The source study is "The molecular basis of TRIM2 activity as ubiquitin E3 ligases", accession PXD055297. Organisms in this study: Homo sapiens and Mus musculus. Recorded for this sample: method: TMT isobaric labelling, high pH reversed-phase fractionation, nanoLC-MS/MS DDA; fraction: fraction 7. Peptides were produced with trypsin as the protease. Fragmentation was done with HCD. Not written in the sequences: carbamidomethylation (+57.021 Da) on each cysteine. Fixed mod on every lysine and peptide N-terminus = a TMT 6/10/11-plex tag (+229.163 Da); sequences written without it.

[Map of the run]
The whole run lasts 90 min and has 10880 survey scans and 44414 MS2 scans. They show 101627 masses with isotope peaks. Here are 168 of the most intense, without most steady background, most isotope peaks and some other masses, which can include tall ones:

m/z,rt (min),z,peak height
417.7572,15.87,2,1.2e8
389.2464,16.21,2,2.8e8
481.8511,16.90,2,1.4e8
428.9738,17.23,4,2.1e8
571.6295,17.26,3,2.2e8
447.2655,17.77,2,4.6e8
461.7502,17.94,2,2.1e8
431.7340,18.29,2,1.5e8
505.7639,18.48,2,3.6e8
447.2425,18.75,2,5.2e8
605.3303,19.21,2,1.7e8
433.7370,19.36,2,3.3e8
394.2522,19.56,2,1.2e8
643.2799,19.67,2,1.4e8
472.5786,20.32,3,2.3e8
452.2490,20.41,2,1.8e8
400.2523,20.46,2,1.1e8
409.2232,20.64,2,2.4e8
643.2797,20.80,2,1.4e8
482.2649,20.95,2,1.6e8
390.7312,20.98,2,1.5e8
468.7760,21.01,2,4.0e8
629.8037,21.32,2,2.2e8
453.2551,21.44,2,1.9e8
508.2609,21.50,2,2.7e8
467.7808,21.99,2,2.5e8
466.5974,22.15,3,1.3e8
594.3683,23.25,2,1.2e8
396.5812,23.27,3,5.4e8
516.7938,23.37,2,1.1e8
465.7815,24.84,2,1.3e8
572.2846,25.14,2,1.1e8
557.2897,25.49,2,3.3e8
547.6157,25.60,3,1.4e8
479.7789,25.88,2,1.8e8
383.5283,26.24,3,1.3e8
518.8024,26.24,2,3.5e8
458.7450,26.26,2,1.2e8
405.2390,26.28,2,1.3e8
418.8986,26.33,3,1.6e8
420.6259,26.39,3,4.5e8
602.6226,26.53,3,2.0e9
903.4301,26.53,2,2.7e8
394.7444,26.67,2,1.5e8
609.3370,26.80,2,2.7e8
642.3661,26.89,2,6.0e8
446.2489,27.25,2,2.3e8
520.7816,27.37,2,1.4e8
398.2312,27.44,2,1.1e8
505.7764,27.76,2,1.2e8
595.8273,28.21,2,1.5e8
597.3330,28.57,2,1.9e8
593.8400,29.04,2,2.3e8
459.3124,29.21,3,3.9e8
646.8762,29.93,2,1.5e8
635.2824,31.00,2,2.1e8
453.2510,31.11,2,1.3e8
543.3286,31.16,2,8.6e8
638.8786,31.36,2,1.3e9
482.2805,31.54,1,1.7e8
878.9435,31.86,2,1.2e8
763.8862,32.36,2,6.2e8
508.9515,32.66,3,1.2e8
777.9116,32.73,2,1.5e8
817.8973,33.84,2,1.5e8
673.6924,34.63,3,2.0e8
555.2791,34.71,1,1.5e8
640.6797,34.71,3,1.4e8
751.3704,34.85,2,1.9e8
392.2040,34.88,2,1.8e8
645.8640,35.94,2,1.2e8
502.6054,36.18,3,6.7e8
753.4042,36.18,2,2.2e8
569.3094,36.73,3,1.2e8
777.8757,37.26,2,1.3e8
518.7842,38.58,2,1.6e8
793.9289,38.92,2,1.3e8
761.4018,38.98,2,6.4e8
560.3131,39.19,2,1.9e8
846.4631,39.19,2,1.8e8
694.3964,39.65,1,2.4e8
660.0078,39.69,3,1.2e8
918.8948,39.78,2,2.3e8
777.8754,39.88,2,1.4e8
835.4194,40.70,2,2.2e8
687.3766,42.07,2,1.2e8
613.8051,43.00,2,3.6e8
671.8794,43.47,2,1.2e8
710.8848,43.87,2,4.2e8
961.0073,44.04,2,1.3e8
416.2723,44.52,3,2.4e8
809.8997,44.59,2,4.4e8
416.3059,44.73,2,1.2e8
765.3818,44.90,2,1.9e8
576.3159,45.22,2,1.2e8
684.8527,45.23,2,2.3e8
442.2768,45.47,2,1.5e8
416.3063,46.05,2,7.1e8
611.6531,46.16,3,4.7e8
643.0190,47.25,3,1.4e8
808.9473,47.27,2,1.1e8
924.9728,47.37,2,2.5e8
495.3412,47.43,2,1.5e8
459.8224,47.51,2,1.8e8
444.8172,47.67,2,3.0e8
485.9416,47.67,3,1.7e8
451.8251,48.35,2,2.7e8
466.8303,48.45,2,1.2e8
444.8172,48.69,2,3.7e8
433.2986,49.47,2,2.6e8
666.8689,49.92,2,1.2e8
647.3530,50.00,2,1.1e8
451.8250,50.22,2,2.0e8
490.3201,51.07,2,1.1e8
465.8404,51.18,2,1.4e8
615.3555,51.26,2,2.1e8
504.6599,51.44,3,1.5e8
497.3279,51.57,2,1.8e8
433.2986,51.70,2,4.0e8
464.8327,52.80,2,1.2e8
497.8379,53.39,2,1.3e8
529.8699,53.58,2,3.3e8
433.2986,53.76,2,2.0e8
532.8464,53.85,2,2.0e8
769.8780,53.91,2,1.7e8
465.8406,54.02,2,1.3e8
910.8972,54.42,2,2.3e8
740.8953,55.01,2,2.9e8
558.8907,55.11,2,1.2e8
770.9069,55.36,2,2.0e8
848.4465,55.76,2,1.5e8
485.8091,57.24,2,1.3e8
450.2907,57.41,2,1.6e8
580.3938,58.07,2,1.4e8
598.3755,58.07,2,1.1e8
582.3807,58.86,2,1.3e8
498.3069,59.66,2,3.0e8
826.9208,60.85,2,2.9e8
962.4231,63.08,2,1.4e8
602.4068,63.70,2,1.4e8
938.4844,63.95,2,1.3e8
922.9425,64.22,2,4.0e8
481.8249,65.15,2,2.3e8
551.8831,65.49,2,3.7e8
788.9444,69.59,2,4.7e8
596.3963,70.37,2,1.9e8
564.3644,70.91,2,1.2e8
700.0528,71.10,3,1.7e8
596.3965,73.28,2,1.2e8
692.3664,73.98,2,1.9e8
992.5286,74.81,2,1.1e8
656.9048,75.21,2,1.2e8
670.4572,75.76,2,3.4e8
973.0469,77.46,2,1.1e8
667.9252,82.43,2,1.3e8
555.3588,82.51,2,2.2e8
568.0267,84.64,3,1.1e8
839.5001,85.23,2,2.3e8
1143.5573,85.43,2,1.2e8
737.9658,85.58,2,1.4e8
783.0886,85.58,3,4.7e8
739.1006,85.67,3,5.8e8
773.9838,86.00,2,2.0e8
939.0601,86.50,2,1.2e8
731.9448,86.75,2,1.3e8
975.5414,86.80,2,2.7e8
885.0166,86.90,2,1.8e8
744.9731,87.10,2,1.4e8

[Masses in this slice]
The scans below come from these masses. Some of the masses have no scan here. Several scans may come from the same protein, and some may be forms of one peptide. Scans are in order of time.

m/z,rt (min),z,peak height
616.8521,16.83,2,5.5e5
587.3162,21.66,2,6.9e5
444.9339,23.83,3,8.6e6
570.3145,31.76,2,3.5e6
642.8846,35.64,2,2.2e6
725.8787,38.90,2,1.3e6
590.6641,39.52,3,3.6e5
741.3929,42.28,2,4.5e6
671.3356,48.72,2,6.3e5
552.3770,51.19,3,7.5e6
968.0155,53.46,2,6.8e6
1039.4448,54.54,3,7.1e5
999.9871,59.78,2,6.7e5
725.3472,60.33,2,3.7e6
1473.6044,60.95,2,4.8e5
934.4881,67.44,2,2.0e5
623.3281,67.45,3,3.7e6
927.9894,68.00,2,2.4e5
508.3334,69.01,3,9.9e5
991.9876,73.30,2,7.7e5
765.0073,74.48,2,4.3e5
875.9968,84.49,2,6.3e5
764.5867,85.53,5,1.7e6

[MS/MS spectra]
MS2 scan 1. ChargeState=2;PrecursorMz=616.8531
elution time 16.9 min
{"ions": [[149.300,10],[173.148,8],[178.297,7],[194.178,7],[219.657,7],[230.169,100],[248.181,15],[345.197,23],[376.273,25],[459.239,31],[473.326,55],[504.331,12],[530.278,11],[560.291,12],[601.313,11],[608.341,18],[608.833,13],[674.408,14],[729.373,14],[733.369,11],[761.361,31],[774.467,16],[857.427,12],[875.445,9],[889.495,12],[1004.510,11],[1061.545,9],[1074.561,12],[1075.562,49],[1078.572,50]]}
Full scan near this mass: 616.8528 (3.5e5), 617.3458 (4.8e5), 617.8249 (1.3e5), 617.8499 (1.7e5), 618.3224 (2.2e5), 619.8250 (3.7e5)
Ion assignments: 376.273 is y1 | 504.331 is y2 | 774.467 is y5 | 889.495 is y6 | 459.239 is b3 | 530.278 is b4 | 601.313 is b5 | 729.373 is b6 | 857.427 is b7 | 608.341 is precursor-NH3 2+ | 230.169 is whole tag
Candidates:
1. GGDAAQQK (confidence 99%)
Protein: 3'-5' exoribonuclease 1 (Eri1, Q7TMF2)

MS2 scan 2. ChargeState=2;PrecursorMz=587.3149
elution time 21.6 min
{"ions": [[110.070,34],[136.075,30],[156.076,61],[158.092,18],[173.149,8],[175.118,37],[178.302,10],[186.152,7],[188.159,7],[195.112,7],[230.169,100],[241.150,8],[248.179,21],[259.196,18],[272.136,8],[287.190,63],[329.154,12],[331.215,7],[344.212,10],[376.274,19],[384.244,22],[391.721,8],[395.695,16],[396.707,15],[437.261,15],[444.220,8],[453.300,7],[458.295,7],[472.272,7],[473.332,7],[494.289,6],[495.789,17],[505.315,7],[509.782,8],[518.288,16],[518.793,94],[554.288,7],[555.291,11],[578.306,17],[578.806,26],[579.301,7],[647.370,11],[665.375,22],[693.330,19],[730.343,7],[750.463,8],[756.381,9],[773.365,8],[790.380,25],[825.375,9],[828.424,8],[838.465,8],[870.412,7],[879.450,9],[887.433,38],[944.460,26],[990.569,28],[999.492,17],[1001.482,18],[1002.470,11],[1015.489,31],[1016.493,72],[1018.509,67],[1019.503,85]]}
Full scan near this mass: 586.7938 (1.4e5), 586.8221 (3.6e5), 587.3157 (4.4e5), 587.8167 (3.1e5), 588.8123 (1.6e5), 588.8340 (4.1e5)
Ion assignments: 175.118 is y1 | 693.330 is y5 | 790.380 is y6 | 395.695 is y6 2+ | 887.433 is y7 | 444.220 is y7 2+ | 287.190 is b1 | 384.244 is b2 | 999.492 is b7 | 158.092 is y1-NH3 | 773.365 is y6-NH3 | 870.412 is y7-NH3 | 259.196 is a1 | 453.300 is a3 | 578.306 is precursor-H2O 2+ | 578.806 is precursor-NH3 2+ | 230.169 is whole tag
Candidates:
1. GPPFNQER (confidence 45%)
Protein: Protein PRRC2C (Prrc2c, Q3TLH4), if the peptide is right

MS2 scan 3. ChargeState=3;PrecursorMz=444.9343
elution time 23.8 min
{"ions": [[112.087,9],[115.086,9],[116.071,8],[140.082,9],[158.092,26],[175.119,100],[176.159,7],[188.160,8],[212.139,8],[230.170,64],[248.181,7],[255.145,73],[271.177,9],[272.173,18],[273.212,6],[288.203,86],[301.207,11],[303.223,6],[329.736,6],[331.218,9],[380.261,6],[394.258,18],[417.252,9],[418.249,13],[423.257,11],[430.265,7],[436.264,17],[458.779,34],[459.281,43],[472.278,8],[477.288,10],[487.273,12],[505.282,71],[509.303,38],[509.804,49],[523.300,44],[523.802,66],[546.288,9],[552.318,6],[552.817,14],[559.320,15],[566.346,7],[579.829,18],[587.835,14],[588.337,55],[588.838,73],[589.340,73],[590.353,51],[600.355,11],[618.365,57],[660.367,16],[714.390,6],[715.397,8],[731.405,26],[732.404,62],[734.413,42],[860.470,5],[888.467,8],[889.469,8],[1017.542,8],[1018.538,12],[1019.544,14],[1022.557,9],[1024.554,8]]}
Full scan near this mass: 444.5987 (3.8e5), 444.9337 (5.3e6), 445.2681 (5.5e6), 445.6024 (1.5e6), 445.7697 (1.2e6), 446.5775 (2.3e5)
Ion assignments: 175.119 is y1 | 288.203 is y2 | 546.288 is y4 | 301.207 is b1 | 329.736 is b2 2+ | 394.258 is b3 2+ | 458.779 is b4 2+ | 523.300 is b5 2+ | 158.092 is y1-NH3 | 271.177 is y2-NH3 | 273.212 is a1 | 112.087 is immonium R-NH3 | 230.170 is whole tag
Candidates:
1. AKEEELR (confidence 90%)
Protein: KH domain-containing, RNA-binding, signal transduction-associated protein 1 (Khdrbs1, Q60749) (or a close relative)

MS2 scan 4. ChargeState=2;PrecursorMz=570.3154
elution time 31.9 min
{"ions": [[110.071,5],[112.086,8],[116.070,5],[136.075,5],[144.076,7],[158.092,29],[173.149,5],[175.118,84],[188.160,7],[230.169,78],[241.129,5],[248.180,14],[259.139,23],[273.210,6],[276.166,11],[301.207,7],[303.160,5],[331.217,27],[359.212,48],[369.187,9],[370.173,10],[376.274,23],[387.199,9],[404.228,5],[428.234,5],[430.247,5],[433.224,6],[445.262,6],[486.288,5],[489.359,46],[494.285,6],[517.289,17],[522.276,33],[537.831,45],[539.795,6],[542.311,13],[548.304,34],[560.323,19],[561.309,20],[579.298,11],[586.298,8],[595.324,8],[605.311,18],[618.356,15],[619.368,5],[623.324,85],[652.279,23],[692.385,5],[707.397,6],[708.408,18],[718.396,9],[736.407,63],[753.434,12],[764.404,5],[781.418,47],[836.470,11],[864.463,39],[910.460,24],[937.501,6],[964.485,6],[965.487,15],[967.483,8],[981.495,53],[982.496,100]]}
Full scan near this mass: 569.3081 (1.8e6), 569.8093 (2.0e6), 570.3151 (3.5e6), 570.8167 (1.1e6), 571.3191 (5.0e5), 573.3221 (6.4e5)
Ion assignments: 175.118 is y1 | 276.166 is y2 | 404.228 is y3 | 618.356 is y5 | 781.418 is y6 | 359.212 is b1 | 522.276 is b2 | 623.324 is b3 | 736.407 is b4 | 864.463 is b5 | 158.092 is y1-NH3 | 259.139 is y2-NH3 | 387.199 is y3-NH3 | 605.311 is b3-H2O | 718.396 is b4-H2O | 331.217 is a1 | 494.285 is a2 | 595.324 is a3 | 708.408 is a4 | 836.470 is a5 | 561.309 is precursor-H2O 2+ | 112.086 is immonium R-NH3 | 136.075 is immonium Y | 230.169 is whole tag
Candidates:
1. EYTLQTR (confidence 99%)
Protein: Probable leucine--tRNA ligase, mitochondrial (Lars2, Q8VDC0)

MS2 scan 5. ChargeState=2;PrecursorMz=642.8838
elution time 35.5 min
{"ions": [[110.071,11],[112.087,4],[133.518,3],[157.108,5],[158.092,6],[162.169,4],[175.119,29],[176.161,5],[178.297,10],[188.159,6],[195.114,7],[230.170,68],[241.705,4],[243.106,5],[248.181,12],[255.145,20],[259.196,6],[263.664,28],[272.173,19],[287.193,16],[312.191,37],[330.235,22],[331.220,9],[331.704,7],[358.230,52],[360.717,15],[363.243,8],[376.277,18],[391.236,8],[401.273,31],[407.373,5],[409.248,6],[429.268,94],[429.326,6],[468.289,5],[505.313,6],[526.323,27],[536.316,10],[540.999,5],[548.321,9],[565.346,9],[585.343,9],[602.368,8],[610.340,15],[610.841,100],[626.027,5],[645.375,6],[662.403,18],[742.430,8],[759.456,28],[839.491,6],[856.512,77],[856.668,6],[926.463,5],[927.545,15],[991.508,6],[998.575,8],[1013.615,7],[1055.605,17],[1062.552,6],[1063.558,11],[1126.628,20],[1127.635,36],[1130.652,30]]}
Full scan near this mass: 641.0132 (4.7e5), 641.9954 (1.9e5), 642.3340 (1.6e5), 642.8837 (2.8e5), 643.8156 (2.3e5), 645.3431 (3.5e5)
Ion assignments: 175.119 is y1 | 272.173 is y2 | 468.289 is y4 | 565.346 is y5 | 662.403 is y6 | 331.704 is y6 2+ | 759.456 is y7 | 856.512 is y8 | 927.545 is y9 | 998.575 is y10 | 287.193 is b1 | 358.230 is b2 | 429.268 is b3 | 526.323 is b4 | 1013.615 is b9 | 157.108 is y1-H2O | 158.092 is y1-NH3 | 255.145 is y2-NH3 | 548.321 is y5-NH3 | 645.375 is y6-NH3 | 742.430 is y7-NH3 | 839.491 is y8-NH3 | 259.196 is a1 | 330.235 is a2 | 401.273 is a3 | 195.114 is int(PP) | 391.236 is int(PPPV) | 585.343 is int(PPPPPV) | 112.087 is immonium R-NH3 | 230.170 is whole tag
Candidates:
1. GAAPPPPPVPR (confidence 99%)
Protein: KH domain-containing, RNA-binding, signal transduction-associated protein 1 (Khdrbs1, Q60749)

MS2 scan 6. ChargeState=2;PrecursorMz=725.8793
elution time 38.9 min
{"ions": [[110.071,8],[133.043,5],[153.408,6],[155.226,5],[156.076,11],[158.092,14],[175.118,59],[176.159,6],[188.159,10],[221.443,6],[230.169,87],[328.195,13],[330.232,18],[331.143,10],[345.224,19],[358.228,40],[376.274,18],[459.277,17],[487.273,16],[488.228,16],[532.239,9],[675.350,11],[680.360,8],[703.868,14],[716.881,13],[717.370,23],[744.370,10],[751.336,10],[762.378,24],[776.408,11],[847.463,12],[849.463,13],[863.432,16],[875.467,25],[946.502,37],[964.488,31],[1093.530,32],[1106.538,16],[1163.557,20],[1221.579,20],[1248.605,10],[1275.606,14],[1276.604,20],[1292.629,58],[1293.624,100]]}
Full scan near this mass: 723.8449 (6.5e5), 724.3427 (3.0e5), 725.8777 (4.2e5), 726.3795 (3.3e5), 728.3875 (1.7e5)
Ion assignments: 175.118 is y1 | 345.224 is y3 | 776.408 is y7 | 863.432 is y8 | 964.488 is y9 | 1093.530 is y10 | 358.228 is b1 | 487.273 is b2 | 675.350 is b4 | 762.378 is b5 | 875.467 is b6 | 946.502 is b7 | 1106.538 is b8 | 1163.557 is b9 | 158.092 is y1-NH3 | 328.195 is y3-NH3 | 488.228 is y4-NH3 | 744.370 is b5-H2O | 330.232 is a1 | 459.277 is a2 | 716.881 is precursor-H2O 2+ | 717.370 is precursor-NH3 2+ | 331.143 is int(CGL) | 133.043 is immonium C(cam) | 230.169 is whole tag
Candidates:
1. QETSSLACGLR (confidence 99%)
Protein: Brefeldin A-inhibited guanine nucleotide-exchange protein 1 (Arfgef1, G3X9K3)

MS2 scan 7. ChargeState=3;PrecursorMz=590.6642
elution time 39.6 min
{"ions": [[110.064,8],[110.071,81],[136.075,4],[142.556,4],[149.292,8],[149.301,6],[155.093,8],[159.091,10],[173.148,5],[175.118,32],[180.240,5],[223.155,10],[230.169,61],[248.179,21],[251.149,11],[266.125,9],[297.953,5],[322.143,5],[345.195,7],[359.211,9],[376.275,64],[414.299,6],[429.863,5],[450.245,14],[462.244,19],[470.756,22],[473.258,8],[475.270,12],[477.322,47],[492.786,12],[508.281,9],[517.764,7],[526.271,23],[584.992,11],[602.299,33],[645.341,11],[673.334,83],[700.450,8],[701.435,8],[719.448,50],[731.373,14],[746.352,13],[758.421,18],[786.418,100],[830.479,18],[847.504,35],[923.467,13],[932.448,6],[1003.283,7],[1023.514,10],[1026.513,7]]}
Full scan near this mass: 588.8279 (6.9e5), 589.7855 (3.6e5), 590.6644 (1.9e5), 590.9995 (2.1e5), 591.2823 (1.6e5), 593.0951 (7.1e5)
Ion assignments: 376.275 is y1 | 477.322 is y2 | 719.448 is y4 | 847.504 is y5 | 492.786 is y6 2+ | 359.211 is b1 | 473.258 is b2 | 602.299 is b3 | 673.334 is b4 | 786.418 is b5 | 923.467 is b6 | 462.244 is b6 2+ | 526.271 is b7 2+ | 701.435 is y4-H2O | 830.479 is y5-NH3 | 645.341 is a4 | 758.421 is a5 | 584.992 is precursor-NH3 3+ | 223.155 is int(LH-CO) | 251.149 is int(LH) | 266.125 is int(HQ) | 450.245 is int(ALHQ) | 110.071 is immonium H | 230.169 is whole tag
Candidates:
1. ENEALHQELTK (confidence 99%)
Protein: Centrosomal protein of 89 kDa (Cep89, Q9CZX2)

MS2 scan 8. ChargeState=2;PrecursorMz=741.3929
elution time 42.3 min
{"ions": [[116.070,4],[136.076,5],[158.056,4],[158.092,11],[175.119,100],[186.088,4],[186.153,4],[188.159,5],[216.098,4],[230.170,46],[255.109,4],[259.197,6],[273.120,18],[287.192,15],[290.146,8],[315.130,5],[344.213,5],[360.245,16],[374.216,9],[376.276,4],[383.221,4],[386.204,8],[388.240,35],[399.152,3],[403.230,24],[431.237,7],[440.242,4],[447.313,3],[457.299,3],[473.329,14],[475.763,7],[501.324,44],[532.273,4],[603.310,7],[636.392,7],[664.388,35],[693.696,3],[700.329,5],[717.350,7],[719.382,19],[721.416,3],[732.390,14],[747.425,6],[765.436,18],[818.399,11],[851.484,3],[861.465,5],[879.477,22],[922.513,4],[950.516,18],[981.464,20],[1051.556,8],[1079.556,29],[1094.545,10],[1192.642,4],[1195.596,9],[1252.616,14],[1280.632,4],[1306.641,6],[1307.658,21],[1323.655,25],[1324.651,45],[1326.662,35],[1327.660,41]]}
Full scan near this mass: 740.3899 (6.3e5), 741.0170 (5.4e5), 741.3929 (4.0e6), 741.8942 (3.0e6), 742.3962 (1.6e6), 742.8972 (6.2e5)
Ion assignments: 175.119 is y1 | 290.146 is y2 | 403.230 is y3 | 532.273 is y4 | 603.310 is y5 | 717.350 is y6 | 818.399 is y7 | 981.464 is y8 | 1094.545 is y9 | 1195.596 is y10 | 287.192 is b1 | 388.240 is b2 | 501.324 is b3 | 664.388 is b4 | 765.436 is b5 | 879.477 is b6 | 950.516 is b7 | 1079.556 is b8 | 1192.642 is b9 | 1307.658 is b10 | 158.092 is y1-NH3 | 273.120 is y2-NH3 | 386.204 is y3-NH3 | 700.329 is y6-NH3 | 747.425 is b5-H2O | 861.465 is b6-H2O | 259.197 is a1 | 360.245 is a2 | 473.329 is a3 | 636.392 is a4 | 851.484 is a6 | 1051.556 is a8 | 732.390 is precursor-H2O 2+ | 186.088 is int(NA) | 216.098 is int(TN) | 315.130 is int(NAE) | 136.076 is immonium Y | 230.170 is whole tag
Candidates:
1. GTIYTNAEIDR (confidence 99%)
Protein: Protocadherin Fat 4 (FAT4, Q6V0I7, Homo sapiens)

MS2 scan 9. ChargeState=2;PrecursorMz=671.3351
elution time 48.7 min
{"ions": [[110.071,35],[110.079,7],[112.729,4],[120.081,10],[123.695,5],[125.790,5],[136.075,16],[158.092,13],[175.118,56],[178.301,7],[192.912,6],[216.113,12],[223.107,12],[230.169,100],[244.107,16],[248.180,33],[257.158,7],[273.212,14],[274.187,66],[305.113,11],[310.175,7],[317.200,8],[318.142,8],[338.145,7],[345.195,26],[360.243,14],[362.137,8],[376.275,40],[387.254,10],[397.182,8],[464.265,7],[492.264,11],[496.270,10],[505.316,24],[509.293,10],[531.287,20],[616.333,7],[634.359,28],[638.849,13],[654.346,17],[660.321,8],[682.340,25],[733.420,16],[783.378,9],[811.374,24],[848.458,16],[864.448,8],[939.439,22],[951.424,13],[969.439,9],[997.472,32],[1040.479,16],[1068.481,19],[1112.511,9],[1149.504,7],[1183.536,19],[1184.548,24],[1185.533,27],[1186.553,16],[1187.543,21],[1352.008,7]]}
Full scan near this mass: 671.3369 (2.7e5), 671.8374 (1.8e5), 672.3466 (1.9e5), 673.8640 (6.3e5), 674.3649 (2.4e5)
Ion assignments: 175.118 is y1 | 274.187 is y2 | 531.287 is y4 | 997.472 is y7 | 345.195 is b1 | 492.264 is b2 | 682.340 is b3 | 811.374 is b4 | 939.439 is b5 | 1068.481 is b6 | 158.092 is y1-NH3 | 257.158 is y2-NH3 | 317.200 is a1 | 464.265 is a2 | 654.346 is a3 | 1040.479 is a6 | 120.081 is immonium F | 230.169 is whole tag
Candidates:
1. DFW[+3.9949]EQEVR (confidence 90%)
Protein: Phosphoenolpyruvate carboxykinase [GTP], mitochondrial (Pck2, Q8BH04)

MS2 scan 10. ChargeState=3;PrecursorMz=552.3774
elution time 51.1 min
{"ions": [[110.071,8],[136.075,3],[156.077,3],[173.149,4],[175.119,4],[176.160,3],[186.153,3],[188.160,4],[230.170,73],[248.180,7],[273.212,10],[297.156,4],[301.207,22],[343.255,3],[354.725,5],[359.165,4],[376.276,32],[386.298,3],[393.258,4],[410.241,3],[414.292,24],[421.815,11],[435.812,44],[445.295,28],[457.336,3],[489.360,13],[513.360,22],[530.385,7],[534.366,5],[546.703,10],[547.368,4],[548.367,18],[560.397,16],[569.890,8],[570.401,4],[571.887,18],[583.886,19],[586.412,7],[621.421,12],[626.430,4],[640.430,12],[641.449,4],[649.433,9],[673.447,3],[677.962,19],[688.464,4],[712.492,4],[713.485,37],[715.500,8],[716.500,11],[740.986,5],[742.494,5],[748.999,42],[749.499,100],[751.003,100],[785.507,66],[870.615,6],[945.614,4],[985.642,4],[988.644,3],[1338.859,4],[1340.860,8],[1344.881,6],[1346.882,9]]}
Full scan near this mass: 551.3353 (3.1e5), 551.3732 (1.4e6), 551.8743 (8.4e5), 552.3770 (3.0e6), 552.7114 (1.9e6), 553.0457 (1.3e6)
Ion assignments: 376.276 is y1 | 489.360 is y2 | 560.397 is y3 | 785.507 is y5 | 393.258 is y5 2+ | 571.887 is y6 2+ | 621.421 is y7 2+ | 677.962 is y8 2+ | 301.207 is b1 | 414.292 is b2 | 513.360 is b3 | 870.615 is b4 | 435.812 is b4 2+ | 548.367 is b6 2+ | 583.886 is b7 2+ | 640.430 is b8 2+ | 273.212 is a1 | 386.298 is a2 | 546.703 is precursor-NH3 3+ | 297.156 is int(PQA) | 410.241 is int(PQAI) | 230.170 is whole tag
Candidates:
1. ALVKPQAIK (confidence 99%)
Protein: Large ribosomal subunit protein eL29 (Rpl29, P47915)

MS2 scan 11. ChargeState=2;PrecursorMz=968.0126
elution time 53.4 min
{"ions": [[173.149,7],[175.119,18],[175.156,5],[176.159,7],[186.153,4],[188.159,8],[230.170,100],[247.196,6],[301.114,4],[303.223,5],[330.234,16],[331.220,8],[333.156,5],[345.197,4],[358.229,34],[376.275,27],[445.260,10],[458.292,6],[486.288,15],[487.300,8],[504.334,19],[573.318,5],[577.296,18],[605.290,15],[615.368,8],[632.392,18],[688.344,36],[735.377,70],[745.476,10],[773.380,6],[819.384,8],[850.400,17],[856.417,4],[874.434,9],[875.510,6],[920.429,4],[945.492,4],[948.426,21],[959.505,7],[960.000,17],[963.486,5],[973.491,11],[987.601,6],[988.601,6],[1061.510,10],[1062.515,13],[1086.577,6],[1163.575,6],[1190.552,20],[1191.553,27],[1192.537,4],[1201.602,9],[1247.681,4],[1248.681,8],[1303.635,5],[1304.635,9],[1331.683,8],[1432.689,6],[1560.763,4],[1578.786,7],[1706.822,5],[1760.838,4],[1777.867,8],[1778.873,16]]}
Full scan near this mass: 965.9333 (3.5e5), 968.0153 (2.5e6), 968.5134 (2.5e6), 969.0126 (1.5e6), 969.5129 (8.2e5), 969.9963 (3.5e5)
Ion assignments: 376.275 is y1 | 504.334 is y2 | 632.392 is y3 | 745.476 is y4 | 987.601 is y6 | 1247.681 is y8 | 358.229 is b1 | 486.288 is b2 | 573.318 is b3 | 688.344 is b4 | 819.384 is b5 | 948.426 is b6 | 1061.510 is b7 | 1190.552 is b8 | 1303.635 is b9 | 615.368 is y3-NH3 | 1560.763 is y11-NH3 | 330.234 is a1 | 458.292 is a2 | 920.429 is a6 | 959.505 is precursor-NH3 2+ | 230.170 is whole tag | 988.601 is y6 13C | 1191.553 is b8 13C
Candidates:
1. QQSDMELEIQQK (confidence 99%)
Protein: Isoleucine--tRNA ligase, mitochondrial (Iars2, Q8BIJ6)

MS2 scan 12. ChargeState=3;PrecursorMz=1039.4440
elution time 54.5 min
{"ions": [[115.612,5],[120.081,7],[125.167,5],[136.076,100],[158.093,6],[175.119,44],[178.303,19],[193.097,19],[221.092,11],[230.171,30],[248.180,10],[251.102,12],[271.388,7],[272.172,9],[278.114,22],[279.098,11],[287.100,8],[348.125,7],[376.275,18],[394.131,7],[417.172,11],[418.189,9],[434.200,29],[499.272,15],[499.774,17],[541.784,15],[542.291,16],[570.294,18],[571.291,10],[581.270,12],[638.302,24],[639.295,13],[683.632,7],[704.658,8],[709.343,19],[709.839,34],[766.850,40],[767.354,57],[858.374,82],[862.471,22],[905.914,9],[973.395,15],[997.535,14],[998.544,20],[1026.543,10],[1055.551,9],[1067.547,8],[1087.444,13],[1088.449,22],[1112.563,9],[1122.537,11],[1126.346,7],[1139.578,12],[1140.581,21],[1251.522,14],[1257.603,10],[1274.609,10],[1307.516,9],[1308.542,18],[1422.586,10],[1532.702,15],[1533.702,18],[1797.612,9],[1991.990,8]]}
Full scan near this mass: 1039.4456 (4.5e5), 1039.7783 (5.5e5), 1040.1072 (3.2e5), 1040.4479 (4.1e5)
Ion assignments: 175.119 is y1 | 434.200 is y4 | 581.270 is y5 | 858.374 is y8 | 973.395 is y9 | 1087.444 is y10 | 1307.516 is y12 | 862.471 is b7 | 541.784 is b9 2+ | 1139.578 is b10 | 570.294 is b10 2+ | 709.343 is b12 2+ | 1532.702 is b13 | 766.850 is b13 2+ | 158.093 is y1-NH3 | 417.172 is y4-NH3 | 1122.537 is b10-NH3 | 193.097 is int(YG-CO) | 221.092 is int(YG) | 251.102 is int(YD-CO) | 278.114 is int(YN) | 279.098 is int(YD) | 287.100 is int(NDG) | 120.081 is immonium F | 136.076 is immonium Y | 230.171 is whole tag | 767.354 is b13 2+ 13C | 1533.702 is b13 13C
Candidates:
1. R[+14.0157]GAYGGGYGGYDDYNGYNDGYGFGSDR (confidence 80%)
Protein: Heterogeneous nuclear ribonucleoprotein H (Hnrnph1, O35737), if the peptide is right

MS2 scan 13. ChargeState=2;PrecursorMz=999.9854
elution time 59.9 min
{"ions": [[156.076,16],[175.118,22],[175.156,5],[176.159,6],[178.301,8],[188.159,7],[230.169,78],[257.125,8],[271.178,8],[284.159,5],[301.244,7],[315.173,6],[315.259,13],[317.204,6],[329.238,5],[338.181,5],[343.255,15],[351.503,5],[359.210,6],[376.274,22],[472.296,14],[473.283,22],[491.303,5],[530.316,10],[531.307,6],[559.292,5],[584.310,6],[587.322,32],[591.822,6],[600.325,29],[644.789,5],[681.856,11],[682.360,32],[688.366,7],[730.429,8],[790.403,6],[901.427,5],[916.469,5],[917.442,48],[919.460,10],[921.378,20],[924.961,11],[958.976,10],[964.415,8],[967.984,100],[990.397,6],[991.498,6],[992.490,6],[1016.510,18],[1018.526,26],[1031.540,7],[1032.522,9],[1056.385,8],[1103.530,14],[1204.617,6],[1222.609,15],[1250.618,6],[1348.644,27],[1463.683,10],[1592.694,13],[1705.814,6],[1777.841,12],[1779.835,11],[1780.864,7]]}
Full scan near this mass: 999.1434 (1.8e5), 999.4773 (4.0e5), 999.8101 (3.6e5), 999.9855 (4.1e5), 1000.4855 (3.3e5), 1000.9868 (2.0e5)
Ion assignments: 175.118 is y1 | 473.283 is y5 | 343.255 is b1 | 472.296 is b2 | 587.322 is b3 | 688.366 is b4 | 917.442 is b6 | 1016.510 is b7 | 1103.530 is b8 | 1250.618 is b9 | 271.178 is y2-NH3 | 584.310 is y6-H2O | 919.460 is y9-CH4SO | 1018.526 is y10-CH4SO | 1348.644 is y13-CH4SO | 1463.683 is y14-CH4SO | 315.259 is a1 | 1222.609 is a9 | 967.984 is precursor-CH4SO 2+ | 230.169 is whole tag
Candidates:
1. LEDTNDVSFM[+15.9949]EGGALR (confidence 99%)
Protein: Metal transporter CNNM2 (Cnnm2, Q3TWN3)

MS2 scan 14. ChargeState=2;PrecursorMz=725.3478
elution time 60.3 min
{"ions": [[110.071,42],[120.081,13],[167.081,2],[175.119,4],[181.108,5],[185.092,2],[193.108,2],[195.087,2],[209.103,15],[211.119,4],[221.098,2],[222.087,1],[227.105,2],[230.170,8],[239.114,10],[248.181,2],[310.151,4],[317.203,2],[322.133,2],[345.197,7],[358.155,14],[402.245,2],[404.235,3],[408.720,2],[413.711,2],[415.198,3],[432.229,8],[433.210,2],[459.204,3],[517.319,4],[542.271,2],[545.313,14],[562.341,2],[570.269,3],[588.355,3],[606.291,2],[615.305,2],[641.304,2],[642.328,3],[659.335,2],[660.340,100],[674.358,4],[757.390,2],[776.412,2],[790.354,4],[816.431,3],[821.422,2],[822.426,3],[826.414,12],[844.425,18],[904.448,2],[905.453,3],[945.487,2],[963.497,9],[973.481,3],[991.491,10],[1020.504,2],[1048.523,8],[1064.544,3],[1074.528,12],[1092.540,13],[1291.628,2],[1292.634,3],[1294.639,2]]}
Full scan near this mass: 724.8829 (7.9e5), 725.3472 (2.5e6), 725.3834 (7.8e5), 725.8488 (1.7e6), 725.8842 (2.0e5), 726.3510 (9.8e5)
Ion assignments: 221.098 is y2 | 358.155 is y3 | 459.204 is y4 | 790.354 is y7 | 345.197 is b1 | 432.229 is b2 | 545.313 is b3 | 660.340 is b4 | 757.390 is b5 | 844.425 is b6 | 991.491 is b7 | 1092.540 is b8 | 615.305 is b9 2+ | 642.328 is b4-H2O | 826.414 is b6-H2O | 973.481 is b7-H2O | 1074.528 is b8-H2O | 317.203 is a1 | 404.235 is a2 | 517.319 is a3 | 816.431 is a6 | 963.497 is a7 | 1064.544 is a8 | 167.081 is int(PS-H2O) | 181.108 is int(HA-CO) | 185.092 is int(PS) | 209.103 is int(HA) | 211.119 is int(TH-CO) | 239.114 is int(TH) | 310.151 is int(THA) | 433.210 is int(PSFT) | 570.269 is int(PSFTH) | 641.304 is int(PSFTHA) | 110.071 is immonium H | 120.081 is immonium F | 230.170 is whole tag
Candidates:
1. DSLDPSFTHAM (confidence 99%)
Protein: KH domain-containing, RNA-binding, signal transduction-associated protein 1 (Khdrbs1, Q60749)

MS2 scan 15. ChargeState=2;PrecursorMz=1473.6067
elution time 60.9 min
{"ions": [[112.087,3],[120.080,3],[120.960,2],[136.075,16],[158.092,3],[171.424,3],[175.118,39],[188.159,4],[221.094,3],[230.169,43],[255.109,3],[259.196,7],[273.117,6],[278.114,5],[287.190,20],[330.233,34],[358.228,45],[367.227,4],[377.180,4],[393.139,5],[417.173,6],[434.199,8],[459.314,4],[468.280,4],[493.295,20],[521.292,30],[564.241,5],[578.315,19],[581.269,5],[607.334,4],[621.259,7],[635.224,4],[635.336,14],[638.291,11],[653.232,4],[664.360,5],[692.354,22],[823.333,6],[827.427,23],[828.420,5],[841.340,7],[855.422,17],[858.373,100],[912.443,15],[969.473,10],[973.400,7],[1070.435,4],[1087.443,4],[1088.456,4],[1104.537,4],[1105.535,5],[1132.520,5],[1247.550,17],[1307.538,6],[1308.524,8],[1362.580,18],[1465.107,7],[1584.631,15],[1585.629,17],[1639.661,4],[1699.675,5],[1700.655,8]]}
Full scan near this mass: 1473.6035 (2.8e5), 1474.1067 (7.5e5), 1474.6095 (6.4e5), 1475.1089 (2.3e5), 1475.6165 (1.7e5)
Ion assignments: 175.118 is y1 | 377.180 is y3 | 434.199 is y4 | 581.269 is y5 | 638.291 is y6 | 858.373 is y8 | 973.400 is y9 | 1087.443 is y10 | 1307.538 is y12 | 1584.631 is y14 | 1699.675 is y15 | 287.190 is b1 | 358.228 is b2 | 521.292 is b3 | 578.315 is b4 | 635.336 is b5 | 692.354 is b6 | 855.422 is b7 | 912.443 is b8 | 969.473 is b9 | 1132.520 is b10 | 1247.550 is b11 | 1362.580 is b12 | 1639.661 is b14 | 158.092 is y1-NH3 | 273.117 is y2-NH3 | 417.173 is y4-NH3 | 564.241 is y5-NH3 | 621.259 is y6-NH3 | 841.340 is y8-NH3 | 1070.435 is y10-NH3 | 259.196 is a1 | 330.233 is a2 | 493.295 is a3 | 664.360 is a6 | 827.427 is a7 | 1104.537 is a10 | 1465.107 is precursor-NH3 2+ | 221.094 is int(YG) | 278.114 is int(YN) | 393.139 is int(DYN) | 112.087 is immonium R-NH3 | 120.080 is immonium F | 136.075 is immonium Y | 230.169 is whole tag | 1105.535 is a10 13C | 1585.629 is y14 13C
Candidates:
1. GAYGGGYGGYDDYNGYNDGYGFGSDR (confidence 99%)
Protein: Heterogeneous nuclear ribonucleoprotein H (Hnrnph1, O35737)

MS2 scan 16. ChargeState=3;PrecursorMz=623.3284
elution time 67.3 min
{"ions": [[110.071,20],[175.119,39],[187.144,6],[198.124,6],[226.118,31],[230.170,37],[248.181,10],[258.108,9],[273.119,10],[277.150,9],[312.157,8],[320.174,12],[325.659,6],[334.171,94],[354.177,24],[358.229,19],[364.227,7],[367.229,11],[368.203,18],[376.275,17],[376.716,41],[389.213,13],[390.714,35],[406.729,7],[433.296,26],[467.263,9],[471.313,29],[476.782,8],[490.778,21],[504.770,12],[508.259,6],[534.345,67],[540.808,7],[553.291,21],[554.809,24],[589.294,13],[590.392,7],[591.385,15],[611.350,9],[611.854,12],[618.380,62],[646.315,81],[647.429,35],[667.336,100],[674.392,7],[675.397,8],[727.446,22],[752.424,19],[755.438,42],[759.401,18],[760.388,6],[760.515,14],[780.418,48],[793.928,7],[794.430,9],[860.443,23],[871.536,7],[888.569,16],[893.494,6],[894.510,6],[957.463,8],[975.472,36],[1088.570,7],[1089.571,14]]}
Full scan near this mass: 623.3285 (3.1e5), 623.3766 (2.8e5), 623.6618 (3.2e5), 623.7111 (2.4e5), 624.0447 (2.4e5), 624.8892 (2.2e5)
Ion assignments: 175.119 is y1 | 389.213 is y3 | 589.294 is y5 | 646.315 is y6 | 759.401 is y7 | 860.443 is y8 | 975.472 is y9 | 1088.570 is y10 | 367.229 is b1 | 553.291 is b3 | 277.150 is b3 2+ | 667.336 is b4 | 334.171 is b4 2+ | 780.418 is b5 | 390.714 is b5 2+ | 893.494 is b6 | 504.770 is b7 2+ | 273.119 is y2-NH3 | 957.463 is y9-H2O | 325.659 is b4-NH3 2+ | 752.424 is a5 | 258.108 is int(GAE) | 110.071 is immonium H | 230.170 is whole tag
Candidates:
1. HGENIIDTLGAEVDR (confidence 99%)
Protein: Proton-coupled zinc antiporter SLC30A9, mitochondrial (Slc30a9, Q5IRJ6)

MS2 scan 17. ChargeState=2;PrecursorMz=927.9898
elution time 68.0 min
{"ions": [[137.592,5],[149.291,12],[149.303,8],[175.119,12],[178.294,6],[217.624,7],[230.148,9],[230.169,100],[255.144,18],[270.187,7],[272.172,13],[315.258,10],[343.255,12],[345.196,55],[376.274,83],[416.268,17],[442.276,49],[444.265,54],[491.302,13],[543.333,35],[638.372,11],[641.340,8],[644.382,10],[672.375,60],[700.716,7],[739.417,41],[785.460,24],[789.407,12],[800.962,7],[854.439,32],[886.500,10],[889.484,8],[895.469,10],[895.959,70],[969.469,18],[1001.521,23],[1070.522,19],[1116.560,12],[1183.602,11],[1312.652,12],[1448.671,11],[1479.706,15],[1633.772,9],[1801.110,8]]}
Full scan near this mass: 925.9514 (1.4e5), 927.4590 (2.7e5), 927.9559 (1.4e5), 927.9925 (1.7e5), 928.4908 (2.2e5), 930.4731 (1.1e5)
Ion assignments: 376.274 is y1 | 491.302 is y2 | 638.372 is y3 | 739.417 is y4 | 854.439 is y5 | 969.469 is y6 | 1070.522 is y7 | 1183.602 is y8 | 1312.652 is y9 | 345.196 is b1 | 444.265 is b2 | 543.333 is b3 | 672.375 is b4 | 785.460 is b5 | 886.500 is b6 | 1116.560 is b8 | 1479.706 is b11 | 416.268 is a2 | 644.382 is a4 | 230.169 is whole tag
Candidates:
1. DVVELTDDTFDK (confidence 99%)
Protein: Protein disulfide-isomerase A6 (Pdia6, Q922R8)

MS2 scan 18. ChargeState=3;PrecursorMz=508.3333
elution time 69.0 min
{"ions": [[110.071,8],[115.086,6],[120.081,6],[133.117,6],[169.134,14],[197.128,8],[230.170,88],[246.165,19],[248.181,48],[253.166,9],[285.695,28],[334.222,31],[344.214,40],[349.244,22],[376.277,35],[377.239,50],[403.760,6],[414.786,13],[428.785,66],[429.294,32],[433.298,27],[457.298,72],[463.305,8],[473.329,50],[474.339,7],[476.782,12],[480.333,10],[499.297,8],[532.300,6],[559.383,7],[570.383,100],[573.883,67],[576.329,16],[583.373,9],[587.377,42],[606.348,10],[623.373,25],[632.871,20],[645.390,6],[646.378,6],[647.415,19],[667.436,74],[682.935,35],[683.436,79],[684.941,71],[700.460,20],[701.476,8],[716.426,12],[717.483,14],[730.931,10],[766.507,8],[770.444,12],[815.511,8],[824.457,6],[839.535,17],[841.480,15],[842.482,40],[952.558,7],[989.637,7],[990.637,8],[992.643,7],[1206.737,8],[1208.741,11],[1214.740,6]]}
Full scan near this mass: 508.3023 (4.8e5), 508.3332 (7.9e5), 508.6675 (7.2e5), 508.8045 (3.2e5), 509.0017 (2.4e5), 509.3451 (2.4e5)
Ion assignments: 376.277 is y1 | 473.329 is y2 | 570.383 is y3 | 285.695 is y3 2+ | 667.436 is y4 | 334.222 is y4 2+ | 573.883 is y8 2+ | 377.239 is b1 | 587.377 is b3 | 700.460 is b4 | 428.785 is b5 2+ | 403.760 is y5-NH3 2+ | 839.535 is b5-NH3 | 349.244 is a1 | 559.383 is a3 | 480.333 is int(PLLR) | 120.081 is immonium F | 230.170 is whole tag
Candidates:
1. FPLLRPPPK (confidence 99%)
Protein: Isoleucine--tRNA ligase, mitochondrial (Iars2, Q8BIJ6)

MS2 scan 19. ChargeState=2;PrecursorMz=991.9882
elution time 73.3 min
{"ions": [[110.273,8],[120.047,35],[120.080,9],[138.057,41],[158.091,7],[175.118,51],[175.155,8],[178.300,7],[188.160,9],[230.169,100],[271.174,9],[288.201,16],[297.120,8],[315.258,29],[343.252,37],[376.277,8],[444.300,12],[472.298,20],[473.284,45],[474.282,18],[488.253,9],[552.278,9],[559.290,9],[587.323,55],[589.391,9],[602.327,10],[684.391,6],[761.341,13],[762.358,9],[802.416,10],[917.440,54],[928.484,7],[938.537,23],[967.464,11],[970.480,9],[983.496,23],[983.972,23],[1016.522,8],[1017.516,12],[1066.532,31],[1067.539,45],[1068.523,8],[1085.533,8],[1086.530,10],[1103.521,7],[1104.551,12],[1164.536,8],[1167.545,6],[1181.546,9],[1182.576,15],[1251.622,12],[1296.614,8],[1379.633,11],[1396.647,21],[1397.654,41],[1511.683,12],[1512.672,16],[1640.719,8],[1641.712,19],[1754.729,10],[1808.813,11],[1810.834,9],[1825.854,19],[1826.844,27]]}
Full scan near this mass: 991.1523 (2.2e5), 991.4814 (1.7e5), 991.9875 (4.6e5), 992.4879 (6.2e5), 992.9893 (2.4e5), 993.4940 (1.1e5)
Compared with scan 13, this peptide measures about 15.99 Da lighter. The peaks in common include that scan's b1, b2, b3, b6, b7, b8, y1 and y5.
Ion assignments: 175.118 is y1 | 288.201 is y2 | 473.284 is y5 | 602.327 is y6 | 967.464 is y9 | 1066.532 is y10 | 1181.546 is y11 | 1396.647 is y13 | 1511.683 is y14 | 1640.719 is y15 | 343.252 is b1 | 472.298 is b2 | 587.323 is b3 | 802.416 is b5 | 917.440 is b6 | 1016.522 is b7 | 1103.521 is b8 | 158.091 is y1-NH3 | 271.174 is y2-NH3 | 1164.536 is y11-NH3 | 1379.633 is y13-NH3 | 1085.533 is b8-H2O | 1086.530 is b8-NH3 | 315.258 is a1 | 444.300 is a2 | 120.080 is immonium F | 230.169 is whole tag
Candidates:
1. LEDTNDVSFMEGGALR (confidence 99%)
Protein: Metal transporter CNNM2 (Cnnm2, Q3TWN3)

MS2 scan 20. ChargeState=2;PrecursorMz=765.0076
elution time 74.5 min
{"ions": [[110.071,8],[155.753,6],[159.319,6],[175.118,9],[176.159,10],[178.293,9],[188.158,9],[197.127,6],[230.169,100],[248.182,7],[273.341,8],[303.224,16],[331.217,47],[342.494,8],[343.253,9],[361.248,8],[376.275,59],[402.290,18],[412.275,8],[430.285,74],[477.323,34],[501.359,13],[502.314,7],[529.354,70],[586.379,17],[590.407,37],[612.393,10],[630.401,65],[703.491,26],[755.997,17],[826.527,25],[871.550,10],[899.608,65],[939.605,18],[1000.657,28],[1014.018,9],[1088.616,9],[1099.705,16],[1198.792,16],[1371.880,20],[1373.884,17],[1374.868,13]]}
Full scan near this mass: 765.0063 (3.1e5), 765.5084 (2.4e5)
Ion assignments: 376.275 is y1 | 477.323 is y2 | 590.407 is y3 | 703.491 is y4 | 899.608 is y6 | 1000.657 is y7 | 1198.792 is y9 | 331.217 is b1 | 430.285 is b2 | 529.354 is b3 | 630.401 is b4 | 826.527 is b6 | 939.605 is b7 | 412.275 is b2-H2O | 612.393 is b4-H2O | 303.224 is a1 | 402.290 is a2 | 501.359 is a3 | 755.997 is precursor-H2O 2+ | 197.127 is int(PV) | 230.169 is whole tag
Candidates:
1. TVVTPVILTK (confidence 99%)
Protein: Adhesion G protein-coupled receptor A3 (Adgra3, Q7TT36)

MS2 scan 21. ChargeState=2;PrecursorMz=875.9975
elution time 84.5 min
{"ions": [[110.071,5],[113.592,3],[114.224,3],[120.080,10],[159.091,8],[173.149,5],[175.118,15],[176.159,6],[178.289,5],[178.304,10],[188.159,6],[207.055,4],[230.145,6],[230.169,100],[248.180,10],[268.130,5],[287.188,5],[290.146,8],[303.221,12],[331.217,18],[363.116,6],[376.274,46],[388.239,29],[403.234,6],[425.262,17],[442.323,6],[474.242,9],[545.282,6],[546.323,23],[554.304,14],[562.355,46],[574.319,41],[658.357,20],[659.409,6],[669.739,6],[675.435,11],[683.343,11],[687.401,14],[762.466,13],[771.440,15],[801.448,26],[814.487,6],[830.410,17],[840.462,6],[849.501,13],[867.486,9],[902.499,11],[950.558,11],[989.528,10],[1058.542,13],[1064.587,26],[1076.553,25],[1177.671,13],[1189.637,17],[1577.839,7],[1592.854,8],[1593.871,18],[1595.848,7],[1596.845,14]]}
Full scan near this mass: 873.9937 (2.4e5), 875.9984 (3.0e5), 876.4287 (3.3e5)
Ion assignments: 376.274 is y1 | 562.355 is y2 | 675.435 is y3 | 762.466 is y4 | 849.501 is y5 | 425.262 is y5 2+ | 950.558 is y6 | 1064.587 is y7 | 1177.671 is y8 | 331.217 is b1 | 388.239 is b2 | 574.319 is b3 | 687.401 is b4 | 801.448 is b5 | 902.499 is b6 | 989.528 is b7 | 1076.553 is b8 | 1189.637 is b9 | 1058.542 is b8-H2O | 303.221 is a1 | 546.323 is a3 | 659.409 is a4 | 867.486 is precursor-NH3 2+ | 159.091 is immonium W | 230.169 is whole tag
Candidates:
1. TGWINTSSIWK (confidence 99%)
Protein: Isoleucine--tRNA ligase, mitochondrial (Iars2, Q8BIJ6)

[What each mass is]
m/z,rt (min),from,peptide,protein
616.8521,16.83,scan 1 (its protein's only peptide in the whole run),GGDAAQQK,Eri1 (rests on one peptide)
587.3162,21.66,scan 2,GPPFNQER (only a guess),"Prrc2c, if the peptide is right"
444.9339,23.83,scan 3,AKEEELR,Khdrbs1 (or a close relative)
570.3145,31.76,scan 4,EYTLQTR,Lars2
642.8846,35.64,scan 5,GAAPPPPPVPR,Khdrbs1
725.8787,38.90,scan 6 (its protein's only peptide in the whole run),QETSSLACGLR,Arfgef1 (rests on one peptide)
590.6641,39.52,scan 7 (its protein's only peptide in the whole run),ENEALHQELTK,Cep89 (rests on one peptide)
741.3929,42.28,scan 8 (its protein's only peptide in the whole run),GTIYTNAEIDR,FAT4 (rests on one peptide)
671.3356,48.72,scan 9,DFW[+3.9949]EQEVR,Pck2
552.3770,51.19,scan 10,ALVKPQAIK,Rpl29
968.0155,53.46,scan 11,QQSDMELEIQQK,Iars2
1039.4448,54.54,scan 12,R[+14.0157]GAYGGGYGGYDDYNGYNDGYGFGSDR (uncertain),"Hnrnph1, if the peptide is right"
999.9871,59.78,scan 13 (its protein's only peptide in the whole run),LEDTNDVSFM[+15.9949]EGGALR,Cnnm2 (rests on one peptide)
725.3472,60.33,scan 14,DSLDPSFTHAM,Khdrbs1
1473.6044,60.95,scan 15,GAYGGGYGGYDDYNGYNDGYGFGSDR,Hnrnph1
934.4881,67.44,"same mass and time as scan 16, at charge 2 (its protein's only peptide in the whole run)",HGENIIDTLGAEVDR,Slc30a9 (rests on one peptide)
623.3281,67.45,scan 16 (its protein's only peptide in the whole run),HGENIIDTLGAEVDR,Slc30a9 (rests on one peptide)
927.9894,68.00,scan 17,DVVELTDDTFDK,Pdia6
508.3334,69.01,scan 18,FPLLRPPPK,Iars2
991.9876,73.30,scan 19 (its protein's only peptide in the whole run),LEDTNDVSFMEGGALR,Cnnm2 (rests on one peptide)
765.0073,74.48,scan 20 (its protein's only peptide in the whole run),TVVTPVILTK,Adgra3 (rests on one peptide)
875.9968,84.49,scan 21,TGWINTSSIWK,Iars2
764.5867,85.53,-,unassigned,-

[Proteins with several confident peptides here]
- Scans 3, 5 and 14: 3 peptides of KH domain-containing, RNA-binding, signal transduction-associated protein 1 (Khdrbs1, Q60749). These scans cover residues 112-122, 207-213 and 292-302 of its 443 residues. 1 of the peptides could also come from a close relative.
- Scans 11, 18 and 21: 3 peptides of Isoleucine--tRNA ligase, mitochondrial (Iars2, Q8BIJ6). These scans cover residues 79-90, 273-281 and 861-871 of its 1012 residues.